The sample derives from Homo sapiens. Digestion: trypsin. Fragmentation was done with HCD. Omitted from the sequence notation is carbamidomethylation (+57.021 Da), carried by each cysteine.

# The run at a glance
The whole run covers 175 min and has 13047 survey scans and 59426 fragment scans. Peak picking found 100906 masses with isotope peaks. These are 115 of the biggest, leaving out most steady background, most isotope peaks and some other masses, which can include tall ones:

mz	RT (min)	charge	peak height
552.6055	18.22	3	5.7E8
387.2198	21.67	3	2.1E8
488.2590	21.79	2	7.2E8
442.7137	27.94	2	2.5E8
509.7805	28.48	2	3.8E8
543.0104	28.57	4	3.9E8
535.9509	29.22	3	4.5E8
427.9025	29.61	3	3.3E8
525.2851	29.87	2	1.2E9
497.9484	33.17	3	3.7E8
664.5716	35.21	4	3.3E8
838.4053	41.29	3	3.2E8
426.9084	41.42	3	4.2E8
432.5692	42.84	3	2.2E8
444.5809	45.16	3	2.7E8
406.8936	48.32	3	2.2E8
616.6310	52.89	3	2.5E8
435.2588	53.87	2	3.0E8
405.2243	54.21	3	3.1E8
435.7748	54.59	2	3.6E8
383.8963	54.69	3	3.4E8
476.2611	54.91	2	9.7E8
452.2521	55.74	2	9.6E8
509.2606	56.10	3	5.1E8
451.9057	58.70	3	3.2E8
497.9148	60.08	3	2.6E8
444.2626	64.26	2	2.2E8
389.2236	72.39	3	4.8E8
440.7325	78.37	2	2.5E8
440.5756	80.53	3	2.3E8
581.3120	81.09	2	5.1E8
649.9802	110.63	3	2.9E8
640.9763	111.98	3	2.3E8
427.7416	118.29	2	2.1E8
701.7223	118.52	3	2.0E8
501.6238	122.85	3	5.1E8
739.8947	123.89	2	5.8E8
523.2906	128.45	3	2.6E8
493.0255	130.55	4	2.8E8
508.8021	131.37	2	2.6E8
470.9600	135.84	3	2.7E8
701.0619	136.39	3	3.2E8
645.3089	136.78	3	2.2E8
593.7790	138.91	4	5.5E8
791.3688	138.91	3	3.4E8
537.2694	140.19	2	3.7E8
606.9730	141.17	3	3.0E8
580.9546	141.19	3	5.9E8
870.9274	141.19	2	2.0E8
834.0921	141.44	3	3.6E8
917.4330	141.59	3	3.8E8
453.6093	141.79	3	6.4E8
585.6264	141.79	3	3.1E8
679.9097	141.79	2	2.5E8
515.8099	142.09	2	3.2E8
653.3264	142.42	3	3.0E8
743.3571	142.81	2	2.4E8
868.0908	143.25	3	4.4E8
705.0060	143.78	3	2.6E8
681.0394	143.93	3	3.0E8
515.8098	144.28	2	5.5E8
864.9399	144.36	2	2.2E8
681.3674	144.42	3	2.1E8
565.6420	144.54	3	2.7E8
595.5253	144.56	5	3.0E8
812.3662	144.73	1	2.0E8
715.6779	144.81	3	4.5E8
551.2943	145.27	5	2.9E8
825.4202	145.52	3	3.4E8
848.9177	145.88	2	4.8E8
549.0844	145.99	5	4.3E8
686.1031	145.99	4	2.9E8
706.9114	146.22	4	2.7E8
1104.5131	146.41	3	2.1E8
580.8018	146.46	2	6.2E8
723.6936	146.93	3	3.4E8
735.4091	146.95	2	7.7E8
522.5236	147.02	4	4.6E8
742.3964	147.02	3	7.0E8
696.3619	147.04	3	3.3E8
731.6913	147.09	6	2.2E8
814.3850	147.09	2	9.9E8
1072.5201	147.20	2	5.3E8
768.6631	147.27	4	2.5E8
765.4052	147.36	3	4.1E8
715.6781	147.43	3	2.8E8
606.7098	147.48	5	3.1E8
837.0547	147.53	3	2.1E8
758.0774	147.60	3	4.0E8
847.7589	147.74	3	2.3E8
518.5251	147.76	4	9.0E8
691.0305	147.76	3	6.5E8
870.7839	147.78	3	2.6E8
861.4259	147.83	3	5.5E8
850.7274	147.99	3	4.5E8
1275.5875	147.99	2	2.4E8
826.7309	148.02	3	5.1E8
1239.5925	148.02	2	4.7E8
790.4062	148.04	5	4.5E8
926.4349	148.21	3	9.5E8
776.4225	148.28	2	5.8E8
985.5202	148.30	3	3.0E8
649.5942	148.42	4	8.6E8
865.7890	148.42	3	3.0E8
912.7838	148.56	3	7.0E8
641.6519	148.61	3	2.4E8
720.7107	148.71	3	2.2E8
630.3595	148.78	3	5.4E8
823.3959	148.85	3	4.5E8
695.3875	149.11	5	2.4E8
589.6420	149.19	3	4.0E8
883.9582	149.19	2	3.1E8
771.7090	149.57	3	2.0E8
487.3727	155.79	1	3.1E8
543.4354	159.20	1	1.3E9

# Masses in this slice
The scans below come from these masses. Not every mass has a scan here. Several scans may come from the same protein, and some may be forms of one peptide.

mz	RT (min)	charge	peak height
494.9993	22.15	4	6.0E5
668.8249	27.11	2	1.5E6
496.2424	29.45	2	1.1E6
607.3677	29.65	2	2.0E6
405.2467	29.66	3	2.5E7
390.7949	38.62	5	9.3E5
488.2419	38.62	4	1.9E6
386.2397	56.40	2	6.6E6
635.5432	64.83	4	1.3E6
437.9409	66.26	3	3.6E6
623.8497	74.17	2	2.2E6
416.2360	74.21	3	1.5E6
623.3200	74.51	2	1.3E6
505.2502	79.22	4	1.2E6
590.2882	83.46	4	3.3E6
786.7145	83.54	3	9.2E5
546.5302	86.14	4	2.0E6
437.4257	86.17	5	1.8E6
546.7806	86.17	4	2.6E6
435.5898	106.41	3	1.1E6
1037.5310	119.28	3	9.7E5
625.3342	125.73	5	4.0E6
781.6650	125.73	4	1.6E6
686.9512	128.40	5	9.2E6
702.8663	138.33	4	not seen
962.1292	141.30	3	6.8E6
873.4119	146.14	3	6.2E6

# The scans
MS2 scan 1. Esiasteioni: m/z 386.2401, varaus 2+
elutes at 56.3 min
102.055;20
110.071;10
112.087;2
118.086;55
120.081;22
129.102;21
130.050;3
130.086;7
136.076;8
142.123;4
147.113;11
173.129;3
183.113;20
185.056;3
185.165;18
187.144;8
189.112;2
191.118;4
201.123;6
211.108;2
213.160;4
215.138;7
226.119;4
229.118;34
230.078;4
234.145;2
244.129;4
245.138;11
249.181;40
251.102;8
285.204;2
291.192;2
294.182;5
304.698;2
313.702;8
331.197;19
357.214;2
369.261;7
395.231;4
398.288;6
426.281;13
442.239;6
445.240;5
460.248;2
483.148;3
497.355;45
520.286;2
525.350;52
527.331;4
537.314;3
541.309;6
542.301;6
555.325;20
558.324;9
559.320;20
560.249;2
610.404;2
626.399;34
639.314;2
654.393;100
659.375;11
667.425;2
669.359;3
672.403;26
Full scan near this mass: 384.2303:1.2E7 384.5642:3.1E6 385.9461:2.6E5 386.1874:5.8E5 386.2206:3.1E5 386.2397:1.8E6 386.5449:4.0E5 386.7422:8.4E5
Candidate sequences:
* VLRGVEV, 0.99
Ion assignments:
immonium E: 102.055
immonium R-NH3: 112.087
y1+: 118.086
a2+: 185.165
b2+: 213.160
y2-H2O+: 229.118
b3+: 369.261
a4+: 398.288
b4+: 426.281
internal RGVE: 442.239
a5+: 497.355
b5+: 525.350
y5-H2O+: 541.309
y5+: 559.320
a6+: 626.399
b6+: 654.393
y6+: 672.403

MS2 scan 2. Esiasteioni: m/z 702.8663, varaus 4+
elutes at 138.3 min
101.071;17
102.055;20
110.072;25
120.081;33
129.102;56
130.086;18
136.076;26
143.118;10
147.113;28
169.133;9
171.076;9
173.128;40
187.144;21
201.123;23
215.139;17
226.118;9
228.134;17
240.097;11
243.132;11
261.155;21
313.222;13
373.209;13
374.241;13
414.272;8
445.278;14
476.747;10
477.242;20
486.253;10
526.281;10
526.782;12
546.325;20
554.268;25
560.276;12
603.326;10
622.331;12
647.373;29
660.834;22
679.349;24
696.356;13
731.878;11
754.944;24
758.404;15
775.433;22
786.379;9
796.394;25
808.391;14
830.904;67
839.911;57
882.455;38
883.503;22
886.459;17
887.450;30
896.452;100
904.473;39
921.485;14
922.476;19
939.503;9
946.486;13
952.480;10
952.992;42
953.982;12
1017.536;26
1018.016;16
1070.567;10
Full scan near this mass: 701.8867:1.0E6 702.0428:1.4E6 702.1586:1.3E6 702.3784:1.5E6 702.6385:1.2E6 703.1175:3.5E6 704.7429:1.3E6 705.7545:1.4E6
Candidate sequences:
* ALVERLRDHDDAAESLIEQTTALNK, 0.99
Ion assignments:
immonium Q: 101.071
immonium E: 102.055
immonium H: 110.072
y1-H2O+: 129.102
y1-NH3+: 130.086
y1+: 147.113
internal SL-CO: 173.128
internal SL: 201.123
internal IE-CO: 215.139
internal LN: 228.134
internal IE: 243.132
y2+: 261.155
y3+: 374.241
y4+: 445.278
y5+: 546.325
b15+++: 560.276
b10++: 603.326
y6+: 647.373
b11++: 660.834
b12++: 696.356
b13++: 731.878
y7-NH3+: 758.404
y7+: 775.433
b14++: 796.394
b15-H2O++: 830.904
b15++: 839.911
y8-H2O+: 886.459
y8-NH3+: 887.450
b16++: 896.452
y8+: 904.473
b17++: 952.992
Another precursor seems to contribute: NSDRTPLVSVLLEGPPHSGK [z=3] - y6+ 622.331, y7+ 679.349, y8+ 808.391, y9+ 921.485

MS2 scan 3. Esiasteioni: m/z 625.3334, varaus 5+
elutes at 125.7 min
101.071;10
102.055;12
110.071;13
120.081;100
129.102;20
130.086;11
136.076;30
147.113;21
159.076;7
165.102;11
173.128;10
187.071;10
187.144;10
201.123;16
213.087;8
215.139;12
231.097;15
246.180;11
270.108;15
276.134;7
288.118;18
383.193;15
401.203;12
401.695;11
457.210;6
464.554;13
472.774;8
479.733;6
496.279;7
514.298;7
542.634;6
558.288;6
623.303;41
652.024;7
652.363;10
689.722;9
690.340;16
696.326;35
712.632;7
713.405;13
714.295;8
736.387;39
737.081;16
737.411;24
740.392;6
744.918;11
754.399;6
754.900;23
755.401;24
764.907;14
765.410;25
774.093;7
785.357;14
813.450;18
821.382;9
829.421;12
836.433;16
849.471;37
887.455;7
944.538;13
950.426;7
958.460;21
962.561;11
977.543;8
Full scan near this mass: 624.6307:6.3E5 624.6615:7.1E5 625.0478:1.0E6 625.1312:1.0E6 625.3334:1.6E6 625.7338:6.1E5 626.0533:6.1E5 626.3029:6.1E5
Candidate sequences:
* FQTHAEAQAAINTLHSSRTLPGASSSLVVK isolated at M+1, 0.90
Ion assignments:
immonium Q: 101.071
immonium E: 102.055
immonium H: 110.071
immonium F: 120.081
y1-H2O+: 129.102
y1-NH3+: 130.086
y1+: 147.113
y3++: 173.128
y2+: 246.180
b2+: 276.134
b8++: 457.210
y10++: 472.774
y16+++: 542.634
y19+++: 652.024
y19+++ 13C: 652.363
y20+++: 689.722
y21+++: 713.405
y22+++: 737.081
y22+++ 13C: 737.411
y15++: 744.918
b7+: 785.357
y16++: 813.450
y10+: 944.538
y19++: 977.543

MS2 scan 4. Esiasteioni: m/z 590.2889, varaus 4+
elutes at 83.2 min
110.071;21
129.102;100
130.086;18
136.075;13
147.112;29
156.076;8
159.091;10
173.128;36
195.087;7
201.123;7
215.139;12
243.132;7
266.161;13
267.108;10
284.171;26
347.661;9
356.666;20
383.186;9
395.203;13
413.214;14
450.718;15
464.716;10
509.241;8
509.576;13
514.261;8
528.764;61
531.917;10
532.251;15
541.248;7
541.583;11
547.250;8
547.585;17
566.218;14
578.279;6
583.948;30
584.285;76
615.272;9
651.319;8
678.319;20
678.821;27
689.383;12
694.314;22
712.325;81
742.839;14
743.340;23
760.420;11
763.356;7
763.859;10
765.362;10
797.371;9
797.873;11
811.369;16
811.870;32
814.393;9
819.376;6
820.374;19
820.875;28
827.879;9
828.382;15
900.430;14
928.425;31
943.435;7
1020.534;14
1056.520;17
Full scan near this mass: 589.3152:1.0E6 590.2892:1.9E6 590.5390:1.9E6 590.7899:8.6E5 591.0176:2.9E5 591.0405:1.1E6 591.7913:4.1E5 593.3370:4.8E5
Candidate sequences:
* TVGHEQEEGGKWPYAGTAEAIK, 0.90
Ion assignments:
immonium H: 110.071
y1-H2O+: 129.102
y1-NH3+: 130.086
immonium Y: 136.075
y1+: 147.112
immonium W: 159.091
a2+: 173.128
b2+: 201.123
y5++: 266.161
b4+: 395.203
y7+: 689.383
y8+: 760.420
y10+: 1020.534

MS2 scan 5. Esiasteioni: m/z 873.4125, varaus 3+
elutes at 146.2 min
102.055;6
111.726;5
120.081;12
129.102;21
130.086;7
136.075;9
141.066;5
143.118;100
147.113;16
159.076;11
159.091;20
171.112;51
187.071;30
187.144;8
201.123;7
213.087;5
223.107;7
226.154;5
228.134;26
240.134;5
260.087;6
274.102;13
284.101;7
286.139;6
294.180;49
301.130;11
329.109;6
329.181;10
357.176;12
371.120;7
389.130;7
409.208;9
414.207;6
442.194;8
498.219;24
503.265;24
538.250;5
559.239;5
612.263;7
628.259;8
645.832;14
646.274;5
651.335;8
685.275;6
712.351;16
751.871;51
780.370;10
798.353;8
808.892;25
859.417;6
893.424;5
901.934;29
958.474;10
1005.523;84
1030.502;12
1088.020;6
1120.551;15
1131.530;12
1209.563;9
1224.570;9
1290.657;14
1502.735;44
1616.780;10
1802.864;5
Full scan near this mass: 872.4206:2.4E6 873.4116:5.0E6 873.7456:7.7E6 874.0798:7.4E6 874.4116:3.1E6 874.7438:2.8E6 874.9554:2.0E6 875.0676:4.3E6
Candidate sequences: none found

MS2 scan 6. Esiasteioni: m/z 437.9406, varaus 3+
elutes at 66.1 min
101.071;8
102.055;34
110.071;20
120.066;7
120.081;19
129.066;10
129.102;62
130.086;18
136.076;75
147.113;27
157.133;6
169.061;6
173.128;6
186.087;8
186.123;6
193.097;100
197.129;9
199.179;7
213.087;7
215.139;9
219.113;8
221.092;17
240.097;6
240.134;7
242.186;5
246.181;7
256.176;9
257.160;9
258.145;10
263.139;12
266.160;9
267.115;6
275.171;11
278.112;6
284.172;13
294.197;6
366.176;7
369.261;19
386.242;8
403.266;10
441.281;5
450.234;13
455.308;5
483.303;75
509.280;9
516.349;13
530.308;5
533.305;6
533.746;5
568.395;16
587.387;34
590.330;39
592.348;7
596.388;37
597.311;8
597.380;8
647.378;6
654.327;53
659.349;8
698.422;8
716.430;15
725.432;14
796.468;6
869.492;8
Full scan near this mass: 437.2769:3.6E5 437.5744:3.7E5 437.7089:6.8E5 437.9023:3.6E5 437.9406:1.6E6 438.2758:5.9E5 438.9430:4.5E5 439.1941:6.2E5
Candidate sequences:
* RVLNLEALKQK, 0.99
Ion assignments:
immonium Q: 101.071
immonium E: 102.055
b2-NH3++: 120.081
y1-H2O+: 129.102
y1-NH3+: 130.086
y1+: 147.113
b2+: 256.176
y2-H2O+: 257.160
y2-NH3+: 258.145
y2+: 275.171
y5++: 294.197
b3+: 369.261
y3-NH3+: 386.242
y3+: 403.266
internal ALKQ: 441.281
a4+: 455.308
b4+: 483.303
y4+: 516.349
a5+: 568.395
y5+: 587.387
b5+: 596.388
y6-H2O+: 698.422
y6+: 716.430
b6+: 725.432
b7+: 796.468

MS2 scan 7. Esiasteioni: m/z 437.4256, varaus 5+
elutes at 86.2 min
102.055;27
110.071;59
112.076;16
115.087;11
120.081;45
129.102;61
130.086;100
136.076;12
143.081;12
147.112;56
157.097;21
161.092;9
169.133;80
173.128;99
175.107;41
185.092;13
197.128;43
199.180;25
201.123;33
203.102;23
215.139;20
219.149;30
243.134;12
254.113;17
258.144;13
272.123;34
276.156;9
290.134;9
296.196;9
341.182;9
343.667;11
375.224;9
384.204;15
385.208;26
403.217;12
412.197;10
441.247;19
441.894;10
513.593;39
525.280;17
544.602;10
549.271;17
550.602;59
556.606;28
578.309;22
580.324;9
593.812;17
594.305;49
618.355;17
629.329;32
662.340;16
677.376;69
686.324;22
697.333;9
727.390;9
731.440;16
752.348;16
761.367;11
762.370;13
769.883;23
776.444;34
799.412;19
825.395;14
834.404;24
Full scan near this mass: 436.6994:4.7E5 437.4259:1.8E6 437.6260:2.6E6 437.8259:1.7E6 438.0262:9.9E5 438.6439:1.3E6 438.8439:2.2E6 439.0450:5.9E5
Candidate sequences:
* TTSLIESQHHHLLHCLEK, 0.99
Ion assignments:
immonium E: 102.055
immonium H: 110.071
y1-H2O+: 129.102
y1-NH3+: 130.086
y1+: 147.112
internal SL-CO: 173.128
a2+: 175.107
b2-H2O+: 185.092
internal SL: 201.123
b2+: 203.102
internal IE-CO: 215.139
internal IE: 243.134
y2-H2O+: 258.144
b3-H2O+: 272.123
y2+: 276.156
b3+: 290.134
y5++: 343.667
a4+: 375.224
b4-H2O+: 385.208
b4+: 403.217
y10+++: 441.894
y12+++: 513.593
y8++: 525.280
y4+: 549.271
y13+++: 556.606
y9++: 593.812
y14+++: 594.305
y10++: 662.340
y5+: 686.324
y12-NH3++: 761.367
y12++: 769.883
y6+: 799.412
y13-H2O++: 825.395
y13++: 834.404

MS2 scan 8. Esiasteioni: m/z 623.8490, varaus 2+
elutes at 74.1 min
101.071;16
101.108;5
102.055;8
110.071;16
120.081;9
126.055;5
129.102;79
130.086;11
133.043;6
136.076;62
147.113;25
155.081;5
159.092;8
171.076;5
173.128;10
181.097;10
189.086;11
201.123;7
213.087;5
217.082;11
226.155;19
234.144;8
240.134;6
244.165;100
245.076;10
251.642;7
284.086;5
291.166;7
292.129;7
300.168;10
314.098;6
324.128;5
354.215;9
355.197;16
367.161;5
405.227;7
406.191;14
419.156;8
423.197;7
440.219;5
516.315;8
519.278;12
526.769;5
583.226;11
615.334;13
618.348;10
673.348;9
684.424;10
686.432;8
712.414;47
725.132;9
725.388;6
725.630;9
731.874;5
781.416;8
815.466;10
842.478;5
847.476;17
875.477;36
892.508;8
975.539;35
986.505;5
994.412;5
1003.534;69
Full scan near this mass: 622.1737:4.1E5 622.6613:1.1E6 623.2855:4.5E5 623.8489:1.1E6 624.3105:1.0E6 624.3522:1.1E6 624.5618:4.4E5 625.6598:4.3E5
Candidate sequences:
* RFTPPIYQPK, 0.99
Ion assignments:
immonium Q: 101.071
immonium K: 101.108
immonium F: 120.081
y1-H2O+: 129.102
y1-NH3+: 130.086
immonium Y: 136.076
y1+: 147.113
y2-H2O+: 226.155
y2+: 244.165
b5-H2O++: 291.166
internal YQ: 292.129
b5++: 300.168
y3-H2O+: 354.215
y3-NH3+: 355.197
b3+: 405.227
precursor-NH3++: 615.334
a6+: 684.424
b6+: 712.414
y7+: 842.478
b7+: 875.477
a8+: 975.539
b8-NH3+: 986.505
b8+: 1003.534

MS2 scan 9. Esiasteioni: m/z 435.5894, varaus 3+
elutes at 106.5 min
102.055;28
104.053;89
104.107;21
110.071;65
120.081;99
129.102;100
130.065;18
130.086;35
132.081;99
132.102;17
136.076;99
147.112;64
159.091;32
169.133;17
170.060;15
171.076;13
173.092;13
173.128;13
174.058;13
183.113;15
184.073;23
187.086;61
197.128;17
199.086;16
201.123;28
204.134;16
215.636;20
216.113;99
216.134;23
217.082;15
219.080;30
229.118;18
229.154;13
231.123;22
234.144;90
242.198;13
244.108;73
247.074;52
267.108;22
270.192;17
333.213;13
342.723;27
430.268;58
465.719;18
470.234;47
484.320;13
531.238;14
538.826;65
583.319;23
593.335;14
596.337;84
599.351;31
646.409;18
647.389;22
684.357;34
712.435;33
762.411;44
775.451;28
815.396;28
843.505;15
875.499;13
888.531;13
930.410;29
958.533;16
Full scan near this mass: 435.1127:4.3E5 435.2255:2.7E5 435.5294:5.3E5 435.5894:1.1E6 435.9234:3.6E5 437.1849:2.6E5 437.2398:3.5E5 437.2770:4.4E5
Candidate sequences:
* LDTRLLYPVSK, 0.99
Ion assignments:
y1-H2O+: 129.102
y1-NH3+: 130.086
immonium Y: 136.076
y1+: 147.112
a2+: 201.123
y4++: 215.636
y2-H2O+: 216.134
b2+: 229.118
y2+: 234.144
y3+: 333.213
y4+: 430.268
internal TRLL: 484.320
y9++: 538.826
y10++: 596.337
b5+: 599.351
b6+: 712.435
b7+: 875.499

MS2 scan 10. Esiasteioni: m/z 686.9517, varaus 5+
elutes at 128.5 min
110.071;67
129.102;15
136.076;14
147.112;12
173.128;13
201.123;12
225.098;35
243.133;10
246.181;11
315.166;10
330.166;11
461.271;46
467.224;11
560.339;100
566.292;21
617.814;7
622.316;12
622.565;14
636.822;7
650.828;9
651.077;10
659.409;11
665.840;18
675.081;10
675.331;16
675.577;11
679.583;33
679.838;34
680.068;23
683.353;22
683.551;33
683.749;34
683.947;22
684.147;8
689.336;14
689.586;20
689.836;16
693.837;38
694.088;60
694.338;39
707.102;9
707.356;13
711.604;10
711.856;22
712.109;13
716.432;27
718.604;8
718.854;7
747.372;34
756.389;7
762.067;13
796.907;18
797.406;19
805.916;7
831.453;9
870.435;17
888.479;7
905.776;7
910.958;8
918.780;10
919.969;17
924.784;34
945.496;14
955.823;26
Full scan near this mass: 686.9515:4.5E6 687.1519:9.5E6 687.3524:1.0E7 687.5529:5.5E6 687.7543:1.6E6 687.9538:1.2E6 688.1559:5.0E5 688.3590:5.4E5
Candidate sequences:
* HSIEVPIPRDGEYVVEVRAHSDGGDGVVSQVK, 0.99
Ion assignments:
immonium H: 110.071
y1-H2O+: 129.102
immonium Y: 136.076
y1+: 147.112
internal SI-CO: 173.128
internal SI: 201.123
b2+: 225.098
internal IE: 243.133
y2+: 246.181
internal VSQ: 315.166
internal SIE: 330.166
y4+: 461.271
b4+: 467.224
y5+: 560.339
b5+: 566.292
y6+: 659.409
b12++: 665.840
precursor-H2O^5: 683.353
precursor-NH3^5: 683.551
precursor-NH3^5 13C: 683.749
precursor-NH3^5 13C2: 683.947
precursor-NH3^5 13C3: 684.147
y7+: 716.432
b13++: 747.372
b20+++: 762.067
b14++: 796.907
y16-NH3++: 797.406
y16++: 805.916
y8+: 831.453
y17++: 870.435
y9+: 888.479
b25+++: 905.776
b16++: 910.958
y18++: 919.969
b26+++: 924.784
y10+: 945.496
y27+++: 955.823

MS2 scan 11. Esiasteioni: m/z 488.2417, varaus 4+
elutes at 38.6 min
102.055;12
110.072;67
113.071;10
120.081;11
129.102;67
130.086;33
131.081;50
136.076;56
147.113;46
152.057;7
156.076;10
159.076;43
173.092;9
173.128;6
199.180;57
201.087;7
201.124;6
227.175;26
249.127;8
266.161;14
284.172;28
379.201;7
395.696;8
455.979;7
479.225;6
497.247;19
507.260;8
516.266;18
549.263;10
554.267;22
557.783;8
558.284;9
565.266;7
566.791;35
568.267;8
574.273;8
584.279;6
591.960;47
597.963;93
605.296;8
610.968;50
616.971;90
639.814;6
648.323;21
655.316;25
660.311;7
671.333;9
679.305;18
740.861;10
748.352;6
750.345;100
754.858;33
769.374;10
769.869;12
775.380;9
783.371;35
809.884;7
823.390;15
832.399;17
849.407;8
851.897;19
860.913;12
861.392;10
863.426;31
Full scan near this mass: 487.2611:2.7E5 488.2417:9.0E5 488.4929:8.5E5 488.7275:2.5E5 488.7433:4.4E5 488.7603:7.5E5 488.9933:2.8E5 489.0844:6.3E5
Candidate sequences:
* TGPRAGDYTYREGLEHK, 0.99
Ion assignments:
immonium E: 102.055
immonium H: 110.072
y1-H2O+: 129.102
y1-NH3+: 130.086
a2+: 131.081
immonium Y: 136.076
y1+: 147.113
b2+: 159.076
y2-H2O+: 266.161
y2+: 284.172
internal PRAGD: 497.247
y8-H2O++: 507.260
y8++: 516.266
y9-H2O++: 557.783
y9-H2O++ 13C: 558.284
y9++: 566.791
internal YTYR: 584.279
y15+++: 597.963
y16+++: 616.971
y10-NH3++: 639.814
y10++: 648.323
b7+: 655.316
internal PRAGDY: 660.311
b14++: 769.374
y13++: 769.869

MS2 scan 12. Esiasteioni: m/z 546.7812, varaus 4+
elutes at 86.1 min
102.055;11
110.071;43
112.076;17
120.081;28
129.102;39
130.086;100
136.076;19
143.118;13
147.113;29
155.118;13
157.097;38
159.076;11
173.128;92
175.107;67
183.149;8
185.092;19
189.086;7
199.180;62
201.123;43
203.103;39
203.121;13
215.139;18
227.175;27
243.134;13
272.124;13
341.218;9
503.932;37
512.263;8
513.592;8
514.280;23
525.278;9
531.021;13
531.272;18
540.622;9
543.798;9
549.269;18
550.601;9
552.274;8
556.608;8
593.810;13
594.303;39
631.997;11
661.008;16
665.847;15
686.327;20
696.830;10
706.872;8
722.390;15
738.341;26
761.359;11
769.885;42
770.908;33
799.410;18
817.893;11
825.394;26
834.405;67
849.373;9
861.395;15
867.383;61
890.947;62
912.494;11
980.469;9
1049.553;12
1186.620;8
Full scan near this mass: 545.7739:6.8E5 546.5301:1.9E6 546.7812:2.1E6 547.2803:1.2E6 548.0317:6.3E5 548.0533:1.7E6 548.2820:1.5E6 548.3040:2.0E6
Candidate sequences:
* TTSLIESQHHHLLHCLEK isolated at M+1, 0.99
Ion assignments:
immonium E: 102.055
immonium H: 110.071
y1-H2O+: 129.102
y1-NH3+: 130.086
y1+: 147.113
internal SL-CO: 173.128
a2+: 175.107
b2-H2O+: 185.092
internal TS: 189.086
internal LI-CO: 199.180
internal SL: 201.123
b2+: 203.103
internal IE-CO: 215.139
internal LI: 227.175
internal IE: 243.134
b3-H2O+: 272.124
y12+++: 513.592
y8++: 525.278
y4+: 549.269
y13+++: 556.608
y9++: 593.810
y14+++: 594.303
y15+++: 631.997
y16+++: 661.008
y5+: 686.327
y12++: 769.885
y6+: 799.410
y13-H2O++: 825.394
y13++: 834.405
y14++: 890.947
y7+: 912.494
b9-NH3+: 980.469
y8+: 1049.553
y9+: 1186.620

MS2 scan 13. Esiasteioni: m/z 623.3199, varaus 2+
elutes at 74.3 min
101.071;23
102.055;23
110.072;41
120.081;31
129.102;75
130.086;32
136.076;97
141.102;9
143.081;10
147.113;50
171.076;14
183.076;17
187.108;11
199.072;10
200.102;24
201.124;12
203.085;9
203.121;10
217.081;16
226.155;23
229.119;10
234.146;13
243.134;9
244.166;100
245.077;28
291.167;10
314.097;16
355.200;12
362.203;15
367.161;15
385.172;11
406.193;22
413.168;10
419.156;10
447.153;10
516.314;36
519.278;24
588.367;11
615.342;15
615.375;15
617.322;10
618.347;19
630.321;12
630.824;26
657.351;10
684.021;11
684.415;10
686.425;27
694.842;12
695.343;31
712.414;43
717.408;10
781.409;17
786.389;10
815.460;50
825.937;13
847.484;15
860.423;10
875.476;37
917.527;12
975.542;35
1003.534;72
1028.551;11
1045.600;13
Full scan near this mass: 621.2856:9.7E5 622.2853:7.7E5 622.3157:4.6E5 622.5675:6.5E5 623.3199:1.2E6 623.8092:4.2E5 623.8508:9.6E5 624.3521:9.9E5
Candidate sequences:
* EDSVEAVGAQLK, 0.99
Ion assignments:
immonium Q: 101.071
a1+: 102.055
y1-H2O+: 129.102
y1-NH3+: 130.086
y1+: 147.113
a2+: 217.081
b2+: 245.077
b3-H2O+: 314.097
b4-H2O+: 413.168
y5+: 516.314
y7+: 686.425
y8+: 815.460

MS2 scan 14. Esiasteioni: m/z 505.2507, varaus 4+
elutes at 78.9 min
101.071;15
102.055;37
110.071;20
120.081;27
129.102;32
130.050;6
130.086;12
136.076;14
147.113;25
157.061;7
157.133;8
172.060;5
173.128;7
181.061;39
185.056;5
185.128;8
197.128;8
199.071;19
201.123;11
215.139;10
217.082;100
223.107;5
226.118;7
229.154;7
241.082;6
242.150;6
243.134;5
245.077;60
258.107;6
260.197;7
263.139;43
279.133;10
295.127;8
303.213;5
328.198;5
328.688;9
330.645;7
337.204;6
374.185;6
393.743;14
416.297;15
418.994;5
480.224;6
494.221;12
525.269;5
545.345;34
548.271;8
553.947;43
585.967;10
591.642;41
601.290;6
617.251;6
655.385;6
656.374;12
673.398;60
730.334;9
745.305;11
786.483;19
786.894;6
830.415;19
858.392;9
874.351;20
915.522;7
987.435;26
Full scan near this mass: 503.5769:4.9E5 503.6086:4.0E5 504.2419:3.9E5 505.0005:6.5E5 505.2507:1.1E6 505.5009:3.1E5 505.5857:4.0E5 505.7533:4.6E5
Candidate sequences:
* DELSERDEQELQEIRK isolated at M+1, 0.90
Ion assignments:
immonium Q: 101.071
immonium E: 102.055
y1-H2O+: 129.102
y1-NH3+: 130.086
y1+: 147.113
internal LS-CO: 173.128
internal LS: 201.123
internal EL-CO: 215.139
a2+: 217.082
internal LQ: 242.150
internal EL: 243.134
b2+: 245.077
internal EQ: 258.107
y2+: 303.213
y5-H2O++: 328.198
y5-NH3++: 328.688
y5++: 337.204
y6++: 393.743
y3+: 416.297
y4+: 545.345
y13+++: 553.947
y14+++: 591.642
y5-H2O+: 655.385
y5-NH3+: 656.374
y5+: 673.398
b6+: 730.334
y6+: 786.483
y12++: 786.894
y13++: 830.415
y7+: 915.522

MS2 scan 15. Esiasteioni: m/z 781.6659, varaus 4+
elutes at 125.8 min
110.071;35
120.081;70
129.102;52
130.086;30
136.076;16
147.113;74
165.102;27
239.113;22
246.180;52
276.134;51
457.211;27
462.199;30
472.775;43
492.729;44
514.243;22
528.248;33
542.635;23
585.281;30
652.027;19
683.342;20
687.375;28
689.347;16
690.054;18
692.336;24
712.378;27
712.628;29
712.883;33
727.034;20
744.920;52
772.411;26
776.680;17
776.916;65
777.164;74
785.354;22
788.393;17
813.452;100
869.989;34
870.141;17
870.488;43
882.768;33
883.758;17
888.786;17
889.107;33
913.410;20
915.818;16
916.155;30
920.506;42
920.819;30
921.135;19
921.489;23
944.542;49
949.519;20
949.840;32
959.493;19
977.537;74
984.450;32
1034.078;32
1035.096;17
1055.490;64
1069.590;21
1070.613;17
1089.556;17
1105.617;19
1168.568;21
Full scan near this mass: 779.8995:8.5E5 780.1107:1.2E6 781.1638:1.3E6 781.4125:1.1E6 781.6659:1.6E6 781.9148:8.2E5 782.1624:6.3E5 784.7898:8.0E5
Candidate sequences:
* FQTHAEAQAAINTLHSSRTLPGASSSLVVK isolated at M+2, 0.99
Ion assignments:
immonium H: 110.071
immonium F: 120.081
y1-H2O+: 129.102
y1-NH3+: 130.086
y1+: 147.113
internal TH: 239.113
y2+: 246.180
b2+: 276.134
b8++: 457.211
y10++: 472.775
b9++: 492.729
b4+: 514.243
b10++: 528.248
y16+++: 542.635
b5+: 585.281
y19+++: 652.027
b13++: 692.336
y28++++: 712.378
y28++++ 13C: 712.628
y28++++ 13C2: 712.883
y15++: 744.920
precursor-NH3++++: 776.916
precursor-NH3++++ 13C: 777.164
b7+: 785.354
y16++: 813.452
y17++: 869.989
y26+++: 870.141
y17++ 13C: 870.488
b8+: 913.410
y27+++: 915.818
y27+++ 13C: 916.155
y18++: 920.506
y10+: 944.542
y28+++: 949.519
b28+++: 959.493
y19++: 977.537
b9+: 984.450
y20++: 1034.078
b10+: 1055.490
y21++: 1069.590
b20++: 1089.556
b11+: 1168.568

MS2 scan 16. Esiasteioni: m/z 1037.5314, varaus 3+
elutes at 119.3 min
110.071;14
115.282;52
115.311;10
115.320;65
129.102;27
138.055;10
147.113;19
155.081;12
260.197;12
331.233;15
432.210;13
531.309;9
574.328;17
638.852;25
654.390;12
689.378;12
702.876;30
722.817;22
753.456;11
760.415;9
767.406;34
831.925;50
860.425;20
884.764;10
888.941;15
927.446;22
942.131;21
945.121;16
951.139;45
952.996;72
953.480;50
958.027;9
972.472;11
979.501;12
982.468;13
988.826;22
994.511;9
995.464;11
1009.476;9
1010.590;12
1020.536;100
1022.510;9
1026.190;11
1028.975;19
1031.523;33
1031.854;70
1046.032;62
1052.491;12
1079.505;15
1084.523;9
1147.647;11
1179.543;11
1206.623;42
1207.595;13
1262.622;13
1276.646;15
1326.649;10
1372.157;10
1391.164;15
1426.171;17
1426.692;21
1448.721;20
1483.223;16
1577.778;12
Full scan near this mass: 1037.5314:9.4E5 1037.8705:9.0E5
Against scan 4, the neutral mass is about 752.45 Da heavier. The peaks in common include that scan's y1+, y7+, y8+ and y10+. Shifted by that mass: scan 4's b4+ to 1147.647 (b11+ here).
Candidate sequences:
* VLRGVEVTVGHEQEEGGKWPYAGTAEAIK, 0.99
Ion assignments:
immonium H: 110.071
y1-H2O+: 129.102
y1+: 147.113
y2+: 260.197
y3+: 331.233
y5+: 531.309
b11++: 574.328
b12++: 638.852
b6+: 654.390
y7+: 689.378
b13++: 702.876
b7+: 753.456
y8+: 760.415
b14++: 767.406
b15++: 831.925
b16++: 860.425
b17++: 888.941
b18++: 952.996
y18++: 982.468
b10+: 1010.590
y10+: 1020.536
precursor-H2O+++: 1031.523
precursor-NH3+++: 1031.854
b19++: 1046.032
y20++: 1079.505
b11+: 1147.647
y22++: 1179.543
y11+: 1206.623
b27++: 1426.171
y14+: 1448.721
y15+: 1577.778

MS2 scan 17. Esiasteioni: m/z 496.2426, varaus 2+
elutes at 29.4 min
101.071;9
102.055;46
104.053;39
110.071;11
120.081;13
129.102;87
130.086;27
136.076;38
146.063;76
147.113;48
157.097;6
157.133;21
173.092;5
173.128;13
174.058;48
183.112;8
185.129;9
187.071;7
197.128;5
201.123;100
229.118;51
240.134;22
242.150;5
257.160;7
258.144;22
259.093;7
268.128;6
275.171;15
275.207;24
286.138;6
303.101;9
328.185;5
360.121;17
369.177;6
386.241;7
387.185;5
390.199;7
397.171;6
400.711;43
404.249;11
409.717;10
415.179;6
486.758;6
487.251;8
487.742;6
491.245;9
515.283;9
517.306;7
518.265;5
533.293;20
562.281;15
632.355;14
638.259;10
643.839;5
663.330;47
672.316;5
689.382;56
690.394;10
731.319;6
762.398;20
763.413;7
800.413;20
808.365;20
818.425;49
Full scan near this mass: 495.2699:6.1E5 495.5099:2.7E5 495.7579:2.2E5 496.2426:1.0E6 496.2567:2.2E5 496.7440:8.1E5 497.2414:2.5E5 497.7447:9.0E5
Candidate sequences:
* [+42.0106]-MEGVEEKK, 0.99
Ion assignments:
immonium E: 102.055
immonium M: 104.053
y1-H2O+: 129.102
y1-NH3+: 130.086
a1+: 146.063
y1+: 147.113
internal GV: 157.097
b1+: 174.058
internal EG: 187.071
internal VE-CO: 201.123
internal VE: 229.118
y4-H2O++: 258.144
internal EE: 259.093
internal EGV-H2O: 268.128
y2+: 275.207
internal EGV: 286.138
b2+: 303.101
b3+: 360.121
internal EEK-H2O: 369.177
y3-H2O+: 386.241
internal EEK: 387.185
y7-H2O++: 400.711
y3+: 404.249
y7++: 409.717
internal EGVE: 415.179
y4-H2O+: 515.283
y4+: 533.293
y5+: 632.355
y6+: 689.382
y7-H2O+: 800.413
y7+: 818.425

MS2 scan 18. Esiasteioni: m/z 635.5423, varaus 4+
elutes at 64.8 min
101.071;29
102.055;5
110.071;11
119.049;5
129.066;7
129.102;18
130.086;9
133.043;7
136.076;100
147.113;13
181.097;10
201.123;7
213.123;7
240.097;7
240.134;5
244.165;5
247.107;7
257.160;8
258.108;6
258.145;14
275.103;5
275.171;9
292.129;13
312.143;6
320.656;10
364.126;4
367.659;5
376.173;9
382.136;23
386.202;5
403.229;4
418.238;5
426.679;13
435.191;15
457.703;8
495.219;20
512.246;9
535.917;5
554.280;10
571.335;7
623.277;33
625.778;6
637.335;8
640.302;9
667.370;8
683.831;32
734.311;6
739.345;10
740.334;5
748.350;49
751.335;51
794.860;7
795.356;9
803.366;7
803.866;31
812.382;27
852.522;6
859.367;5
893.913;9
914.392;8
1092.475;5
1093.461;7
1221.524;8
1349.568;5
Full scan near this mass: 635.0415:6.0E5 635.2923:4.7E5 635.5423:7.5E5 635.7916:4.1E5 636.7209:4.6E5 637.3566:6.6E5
Candidate sequences:
* DEHLQQYQEVCAQRDAYQQK isolated at M+2, 0.99
Ion assignments:
immonium Q: 101.071
immonium E: 102.055
immonium H: 110.071
y1-H2O+: 129.102
y1-NH3+: 130.086
immonium C(cam): 133.043
immonium Y: 136.076
y1+: 147.113
internal QE-H2O: 240.097
y2-H2O+: 257.160
internal QE: 258.108
y2-NH3+: 258.145
y2+: 275.171
internal QY: 292.129
b5++: 312.143
b3-H2O+: 364.126
b6-NH3++: 367.659
b6++: 376.173
b3+: 382.136
y3-NH3+: 386.202
y3+: 403.229
b7++: 457.703
b4+: 495.219
y9++: 554.280
b5+: 623.277
y10-NH3++: 625.778
y5+: 637.335
y11++: 683.831
b6-NH3+: 734.311
y12-H2O++: 739.345
y12++: 748.350
b6+: 751.335
y13-H2O++: 803.366
y13-NH3++: 803.866
y13++: 812.382
y14++: 893.913
b7+: 914.392

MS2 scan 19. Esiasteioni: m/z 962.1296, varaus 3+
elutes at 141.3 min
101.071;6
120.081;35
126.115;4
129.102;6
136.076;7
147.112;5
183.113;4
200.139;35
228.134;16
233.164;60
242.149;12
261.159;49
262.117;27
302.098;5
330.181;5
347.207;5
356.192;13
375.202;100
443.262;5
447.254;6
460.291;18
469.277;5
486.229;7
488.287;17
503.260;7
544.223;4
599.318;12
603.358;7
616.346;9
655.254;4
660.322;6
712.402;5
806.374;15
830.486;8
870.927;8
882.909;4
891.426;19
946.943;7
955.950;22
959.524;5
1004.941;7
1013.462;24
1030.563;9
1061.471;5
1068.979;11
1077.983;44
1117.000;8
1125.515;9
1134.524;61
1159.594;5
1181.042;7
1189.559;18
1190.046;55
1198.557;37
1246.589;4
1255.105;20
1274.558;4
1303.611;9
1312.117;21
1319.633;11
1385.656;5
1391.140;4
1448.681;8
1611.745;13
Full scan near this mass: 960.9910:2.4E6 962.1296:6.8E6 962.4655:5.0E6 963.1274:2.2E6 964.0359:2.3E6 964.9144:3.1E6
Candidate sequences:
* IFNIQLEDEGIYECEAENIRGKDK isolated at M+1, 0.99
Ion assignments:
immonium Q: 101.071
immonium F: 120.081
y1-H2O+: 129.102
immonium Y: 136.076
y1+: 147.112
internal NI-CO: 200.139
internal NI: 228.134
a2+: 233.164
internal IQ: 242.149
b2+: 261.159
internal FN: 262.117
internal DEG: 302.098
a3+: 347.207
internal NIQ: 356.192
b3+: 375.202
y4+: 447.254
a4+: 460.291
internal NIQL: 469.277
b4+: 488.287
internal FNIQ: 503.260
b5-NH3+: 599.318
y5+: 603.358
b5+: 616.346
y11++: 660.322
b6-NH3+: 712.402
y13++: 806.374
y7+: 830.486
y15-NH3++: 882.909
y15++: 891.426
y16-H2O++: 946.943
y16++: 955.950
y8+: 959.524
y17-NH3++: 1004.941
y17++: 1013.462
y9+: 1030.563
y18-H2O++: 1068.979
y18++: 1077.983
y19-H2O++: 1125.515
y19++: 1134.524
y10+: 1159.594
y20-H2O++: 1189.559
y20-NH3++: 1190.046
y20++: 1198.557
y21-NH3++: 1246.589
y21++: 1255.105
y22-NH3++: 1303.611
y22++: 1312.117
y11+: 1319.633
y23++: 1385.656
y12+: 1448.681
y13+: 1611.745

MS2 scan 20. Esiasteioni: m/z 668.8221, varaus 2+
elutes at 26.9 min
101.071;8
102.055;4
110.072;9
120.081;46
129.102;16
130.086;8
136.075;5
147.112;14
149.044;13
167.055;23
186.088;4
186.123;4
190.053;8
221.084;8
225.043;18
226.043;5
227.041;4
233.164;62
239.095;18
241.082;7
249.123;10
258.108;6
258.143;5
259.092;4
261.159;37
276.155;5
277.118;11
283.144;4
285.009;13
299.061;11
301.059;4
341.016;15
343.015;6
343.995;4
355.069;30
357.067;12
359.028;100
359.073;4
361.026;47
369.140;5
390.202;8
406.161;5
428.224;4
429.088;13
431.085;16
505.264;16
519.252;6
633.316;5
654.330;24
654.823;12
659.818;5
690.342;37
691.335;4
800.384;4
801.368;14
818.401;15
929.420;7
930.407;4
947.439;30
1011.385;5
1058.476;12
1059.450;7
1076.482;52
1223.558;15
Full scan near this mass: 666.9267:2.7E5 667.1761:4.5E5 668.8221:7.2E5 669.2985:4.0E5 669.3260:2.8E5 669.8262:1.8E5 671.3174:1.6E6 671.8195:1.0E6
Candidate sequences:
* IFEEQGQTQEK, 0.99
Ion assignments:
immonium Q: 101.071
immonium E: 102.055
immonium F: 120.081
y1-H2O+: 129.102
y1-NH3+: 130.086
y1+: 147.112
internal QG: 186.088
a2+: 233.164
internal EE-H2O: 241.082
internal FE-CO: 249.123
internal EQ: 258.108
y2-H2O+: 258.143
internal EE: 259.092
b2+: 261.159
y2+: 276.155
internal FE: 277.118
b3+: 390.202
internal FEE: 406.161
y4+: 505.264
b4+: 519.252
y5+: 633.316
precursor-H2O++: 659.818
y6+: 690.342
y7-H2O+: 800.384
y7-NH3+: 801.368
y7+: 818.401
y8-H2O+: 929.420
y8-NH3+: 930.407
y8+: 947.439
y9-H2O+: 1058.476
y9-NH3+: 1059.450
y9+: 1076.482
y10+: 1223.558

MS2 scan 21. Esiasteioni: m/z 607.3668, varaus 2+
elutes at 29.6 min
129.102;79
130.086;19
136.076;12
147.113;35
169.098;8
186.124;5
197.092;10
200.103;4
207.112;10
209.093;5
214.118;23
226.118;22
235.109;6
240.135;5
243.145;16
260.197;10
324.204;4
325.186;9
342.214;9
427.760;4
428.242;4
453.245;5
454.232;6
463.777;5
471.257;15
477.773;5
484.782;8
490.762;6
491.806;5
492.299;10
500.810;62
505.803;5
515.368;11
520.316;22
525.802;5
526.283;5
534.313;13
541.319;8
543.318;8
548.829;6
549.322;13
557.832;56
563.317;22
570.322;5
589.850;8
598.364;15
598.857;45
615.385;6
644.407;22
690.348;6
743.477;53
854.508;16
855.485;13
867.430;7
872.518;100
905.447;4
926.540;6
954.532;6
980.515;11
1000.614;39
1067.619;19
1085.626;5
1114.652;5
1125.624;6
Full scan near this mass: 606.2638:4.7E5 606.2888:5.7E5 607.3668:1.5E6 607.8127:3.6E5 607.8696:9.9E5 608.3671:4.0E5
Candidate sequences:
* VNKEVERVLK, 0.99
Ion assignments:
y1-H2O+: 129.102
y1-NH3+: 130.086
y1+: 147.113
a2+: 186.124
b2-NH3+: 197.092
b2+: 214.118
internal NK: 243.145
y2+: 260.197
b3-H2O+: 324.204
b3-NH3+: 325.186
b3+: 342.214
y7-H2O++: 427.760
b7++: 428.242
b4-H2O+: 453.245
b4-NH3+: 454.232
b4+: 471.257
b8++: 477.773
y8-H2O++: 491.806
y8-NH3++: 492.299
y8++: 500.810
y4+: 515.368
b9-NH3++: 525.802
b9++: 534.313
y9-H2O++: 548.829
y9-NH3++: 549.322
y9++: 557.832
b5+: 570.322
precursor-H2O++: 598.364
precursor-NH3++: 598.857
y5+: 644.407
y6+: 743.477
y7-H2O+: 854.508
y7+: 872.518
a8+: 926.540
b8+: 954.532
y8+: 1000.614
b9+: 1067.619
y9+: 1114.652

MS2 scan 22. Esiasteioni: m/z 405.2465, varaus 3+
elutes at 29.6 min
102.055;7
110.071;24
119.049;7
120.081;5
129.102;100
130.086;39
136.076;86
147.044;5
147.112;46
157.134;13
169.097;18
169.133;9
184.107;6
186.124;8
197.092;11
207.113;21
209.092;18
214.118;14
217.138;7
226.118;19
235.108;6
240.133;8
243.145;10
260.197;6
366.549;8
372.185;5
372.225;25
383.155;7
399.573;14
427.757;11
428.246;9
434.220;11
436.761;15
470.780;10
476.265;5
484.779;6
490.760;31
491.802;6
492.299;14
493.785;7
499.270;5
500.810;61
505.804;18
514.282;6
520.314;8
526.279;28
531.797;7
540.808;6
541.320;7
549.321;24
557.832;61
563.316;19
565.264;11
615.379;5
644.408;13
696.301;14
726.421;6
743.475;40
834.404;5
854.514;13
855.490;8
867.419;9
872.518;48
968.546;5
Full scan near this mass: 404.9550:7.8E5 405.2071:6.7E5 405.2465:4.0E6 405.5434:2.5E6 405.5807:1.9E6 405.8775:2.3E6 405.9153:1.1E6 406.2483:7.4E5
Same neutral mass as scan 21, at another charge and at about the same time. Recurring here: that scan's b2+, y1+, y2+, y5+, y6+, y7+, y8++ and y9++.
Candidate sequences:
* VNKEVERVLK, 0.99
Ion assignments:
immonium E: 102.055
y1-H2O+: 129.102
y1-NH3+: 130.086
y1+: 147.112
a2+: 186.124
b2-NH3+: 197.092
b2+: 214.118
internal NK: 243.145
y2+: 260.197
internal NKE: 372.185
y9+++: 372.225
precursor-NH3+++: 399.573
y7-H2O++: 427.757
y7++: 436.761
y8-H2O++: 491.802
y8-NH3++: 492.299
y8++: 500.810
y9-NH3++: 549.321
y9++: 557.832
y5+: 644.408
y6+: 743.475
y7-H2O+: 854.514
y7-NH3+: 855.490
y7+: 872.518

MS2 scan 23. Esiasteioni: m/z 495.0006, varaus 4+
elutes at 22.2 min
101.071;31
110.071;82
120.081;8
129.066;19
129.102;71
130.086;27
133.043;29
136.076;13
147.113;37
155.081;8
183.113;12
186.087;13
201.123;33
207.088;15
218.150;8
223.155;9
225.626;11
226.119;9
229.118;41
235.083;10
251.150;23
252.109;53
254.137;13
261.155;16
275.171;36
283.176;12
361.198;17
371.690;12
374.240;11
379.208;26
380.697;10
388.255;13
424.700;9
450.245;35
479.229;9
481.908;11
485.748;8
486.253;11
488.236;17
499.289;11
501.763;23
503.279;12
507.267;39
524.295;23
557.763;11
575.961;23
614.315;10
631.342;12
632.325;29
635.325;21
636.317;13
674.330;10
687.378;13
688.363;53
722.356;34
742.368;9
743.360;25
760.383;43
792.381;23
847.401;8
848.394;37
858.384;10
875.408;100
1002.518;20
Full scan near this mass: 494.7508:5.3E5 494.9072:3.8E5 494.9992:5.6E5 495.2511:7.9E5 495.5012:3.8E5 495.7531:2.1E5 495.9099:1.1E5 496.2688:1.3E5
Candidate sequences:
* HNPGKPGEGTPISSREGEK, 0.90
Ion assignments:
immonium H: 110.071
y1-H2O+: 129.102
y1-NH3+: 130.086
y1+: 147.113
b2-NH3+: 235.083
b2+: 252.109
internal PGK: 283.176
b10-H2O++: 479.229
y14+++: 481.908
b10++: 488.236
y9++: 501.763
y17+++: 575.961
y12-H2O++: 636.317
y14++: 722.356
y7+: 792.381
y9+: 1002.518

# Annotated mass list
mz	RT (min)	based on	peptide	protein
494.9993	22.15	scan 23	HNPGKPGEGTPISSREGEK	ZC3H7B
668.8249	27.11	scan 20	IFEEQGQTQEK	PIK3R2
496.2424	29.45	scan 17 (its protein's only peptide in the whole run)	[+42.0106]-MEGVEEKK	RPL7 (rests on one peptide)
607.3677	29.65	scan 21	VNKEVERVLK	GATD3
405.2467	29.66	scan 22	VNKEVERVLK	GATD3
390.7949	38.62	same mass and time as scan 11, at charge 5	TGPRAGDYTYREGLEHK	ZC3H7B
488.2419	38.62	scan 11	TGPRAGDYTYREGLEHK	ZC3H7B
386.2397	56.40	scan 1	VLRGVEV	GATD3
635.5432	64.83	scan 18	DEHLQQYQEVCAQRDAYQQK isolated at M+2	FKBP15
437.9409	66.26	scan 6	RVLNLEALKQK	DENND10 (or a close relative)
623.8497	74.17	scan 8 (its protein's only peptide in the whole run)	RFTPPIYQPK	MRPL45 (rests on one peptide)
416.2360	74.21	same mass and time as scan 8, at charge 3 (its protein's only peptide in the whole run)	RFTPPIYQPK	MRPL45 (rests on one peptide)
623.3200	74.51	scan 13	EDSVEAVGAQLK	PIK3R2
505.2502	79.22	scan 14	DELSERDEQELQEIRK isolated at M+1	-
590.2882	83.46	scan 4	TVGHEQEEGGKWPYAGTAEAIK	GATD3
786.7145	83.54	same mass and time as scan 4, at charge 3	TVGHEQEEGGKWPYAGTAEAIK	GATD3
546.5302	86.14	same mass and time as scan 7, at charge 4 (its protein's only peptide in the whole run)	TTSLIESQHHHLLHCLEK	KCND3 (rests on one peptide)
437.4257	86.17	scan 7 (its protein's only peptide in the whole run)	TTSLIESQHHHLLHCLEK	KCND3 (rests on one peptide)
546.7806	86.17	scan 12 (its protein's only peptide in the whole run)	TTSLIESQHHHLLHCLEK isolated at M+1	KCND3 (rests on one peptide)
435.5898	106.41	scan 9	LDTRLLYPVSK	PIK3R2
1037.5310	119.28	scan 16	VLRGVEVTVGHEQEEGGKWPYAGTAEAIK	GATD3
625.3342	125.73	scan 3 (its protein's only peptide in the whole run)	FQTHAEAQAAINTLHSSRTLPGASSSLVVK isolated at M+1	CELF3 (rests on one peptide)
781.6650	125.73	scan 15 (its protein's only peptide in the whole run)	FQTHAEAQAAINTLHSSRTLPGASSSLVVK isolated at M+2	CELF3 (rests on one peptide)
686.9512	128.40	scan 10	HSIEVPIPRDGEYVVEVRAHSDGGDGVVSQVK	CNTN1
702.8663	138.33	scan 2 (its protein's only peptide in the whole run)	ALVERLRDHDDAAESLIEQTTALNK	FGFR1OP2 (rests on one peptide)
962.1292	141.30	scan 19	IFNIQLEDEGIYECEAENIRGKDK isolated at M+1	CNTN1
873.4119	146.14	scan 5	unknown	-

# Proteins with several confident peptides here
- Scans 1, 4, 16, 21 and 22: 4 peptides of Glutamine amidotransferase-like class 1 domain-containing protein 3, mitochondrial (GATD3, P0DPI2). These scans cover residues 155-164 and 186-214 of its 268 residues.
- Scans 9, 13 and 20: 3 peptides of Phosphatidylinositol 3-kinase regulatory subunit beta (PIK3R2, O00459). These scans cover residues 417-427, 436-447 and 490-500 of its 728 residues.
- Scans 10 and 19: 2 peptides of Contactin-1 (CNTN1, Q12860). These scans cover residues 297-320 and 960-991 of its 1018 residues.
- Scans 11 and 23: 2 peptides of Zinc finger CCCH domain-containing protein 7B (ZC3H7B, Q9UGR2). These scans cover residues 432-448 and 809-827 of its 977 residues.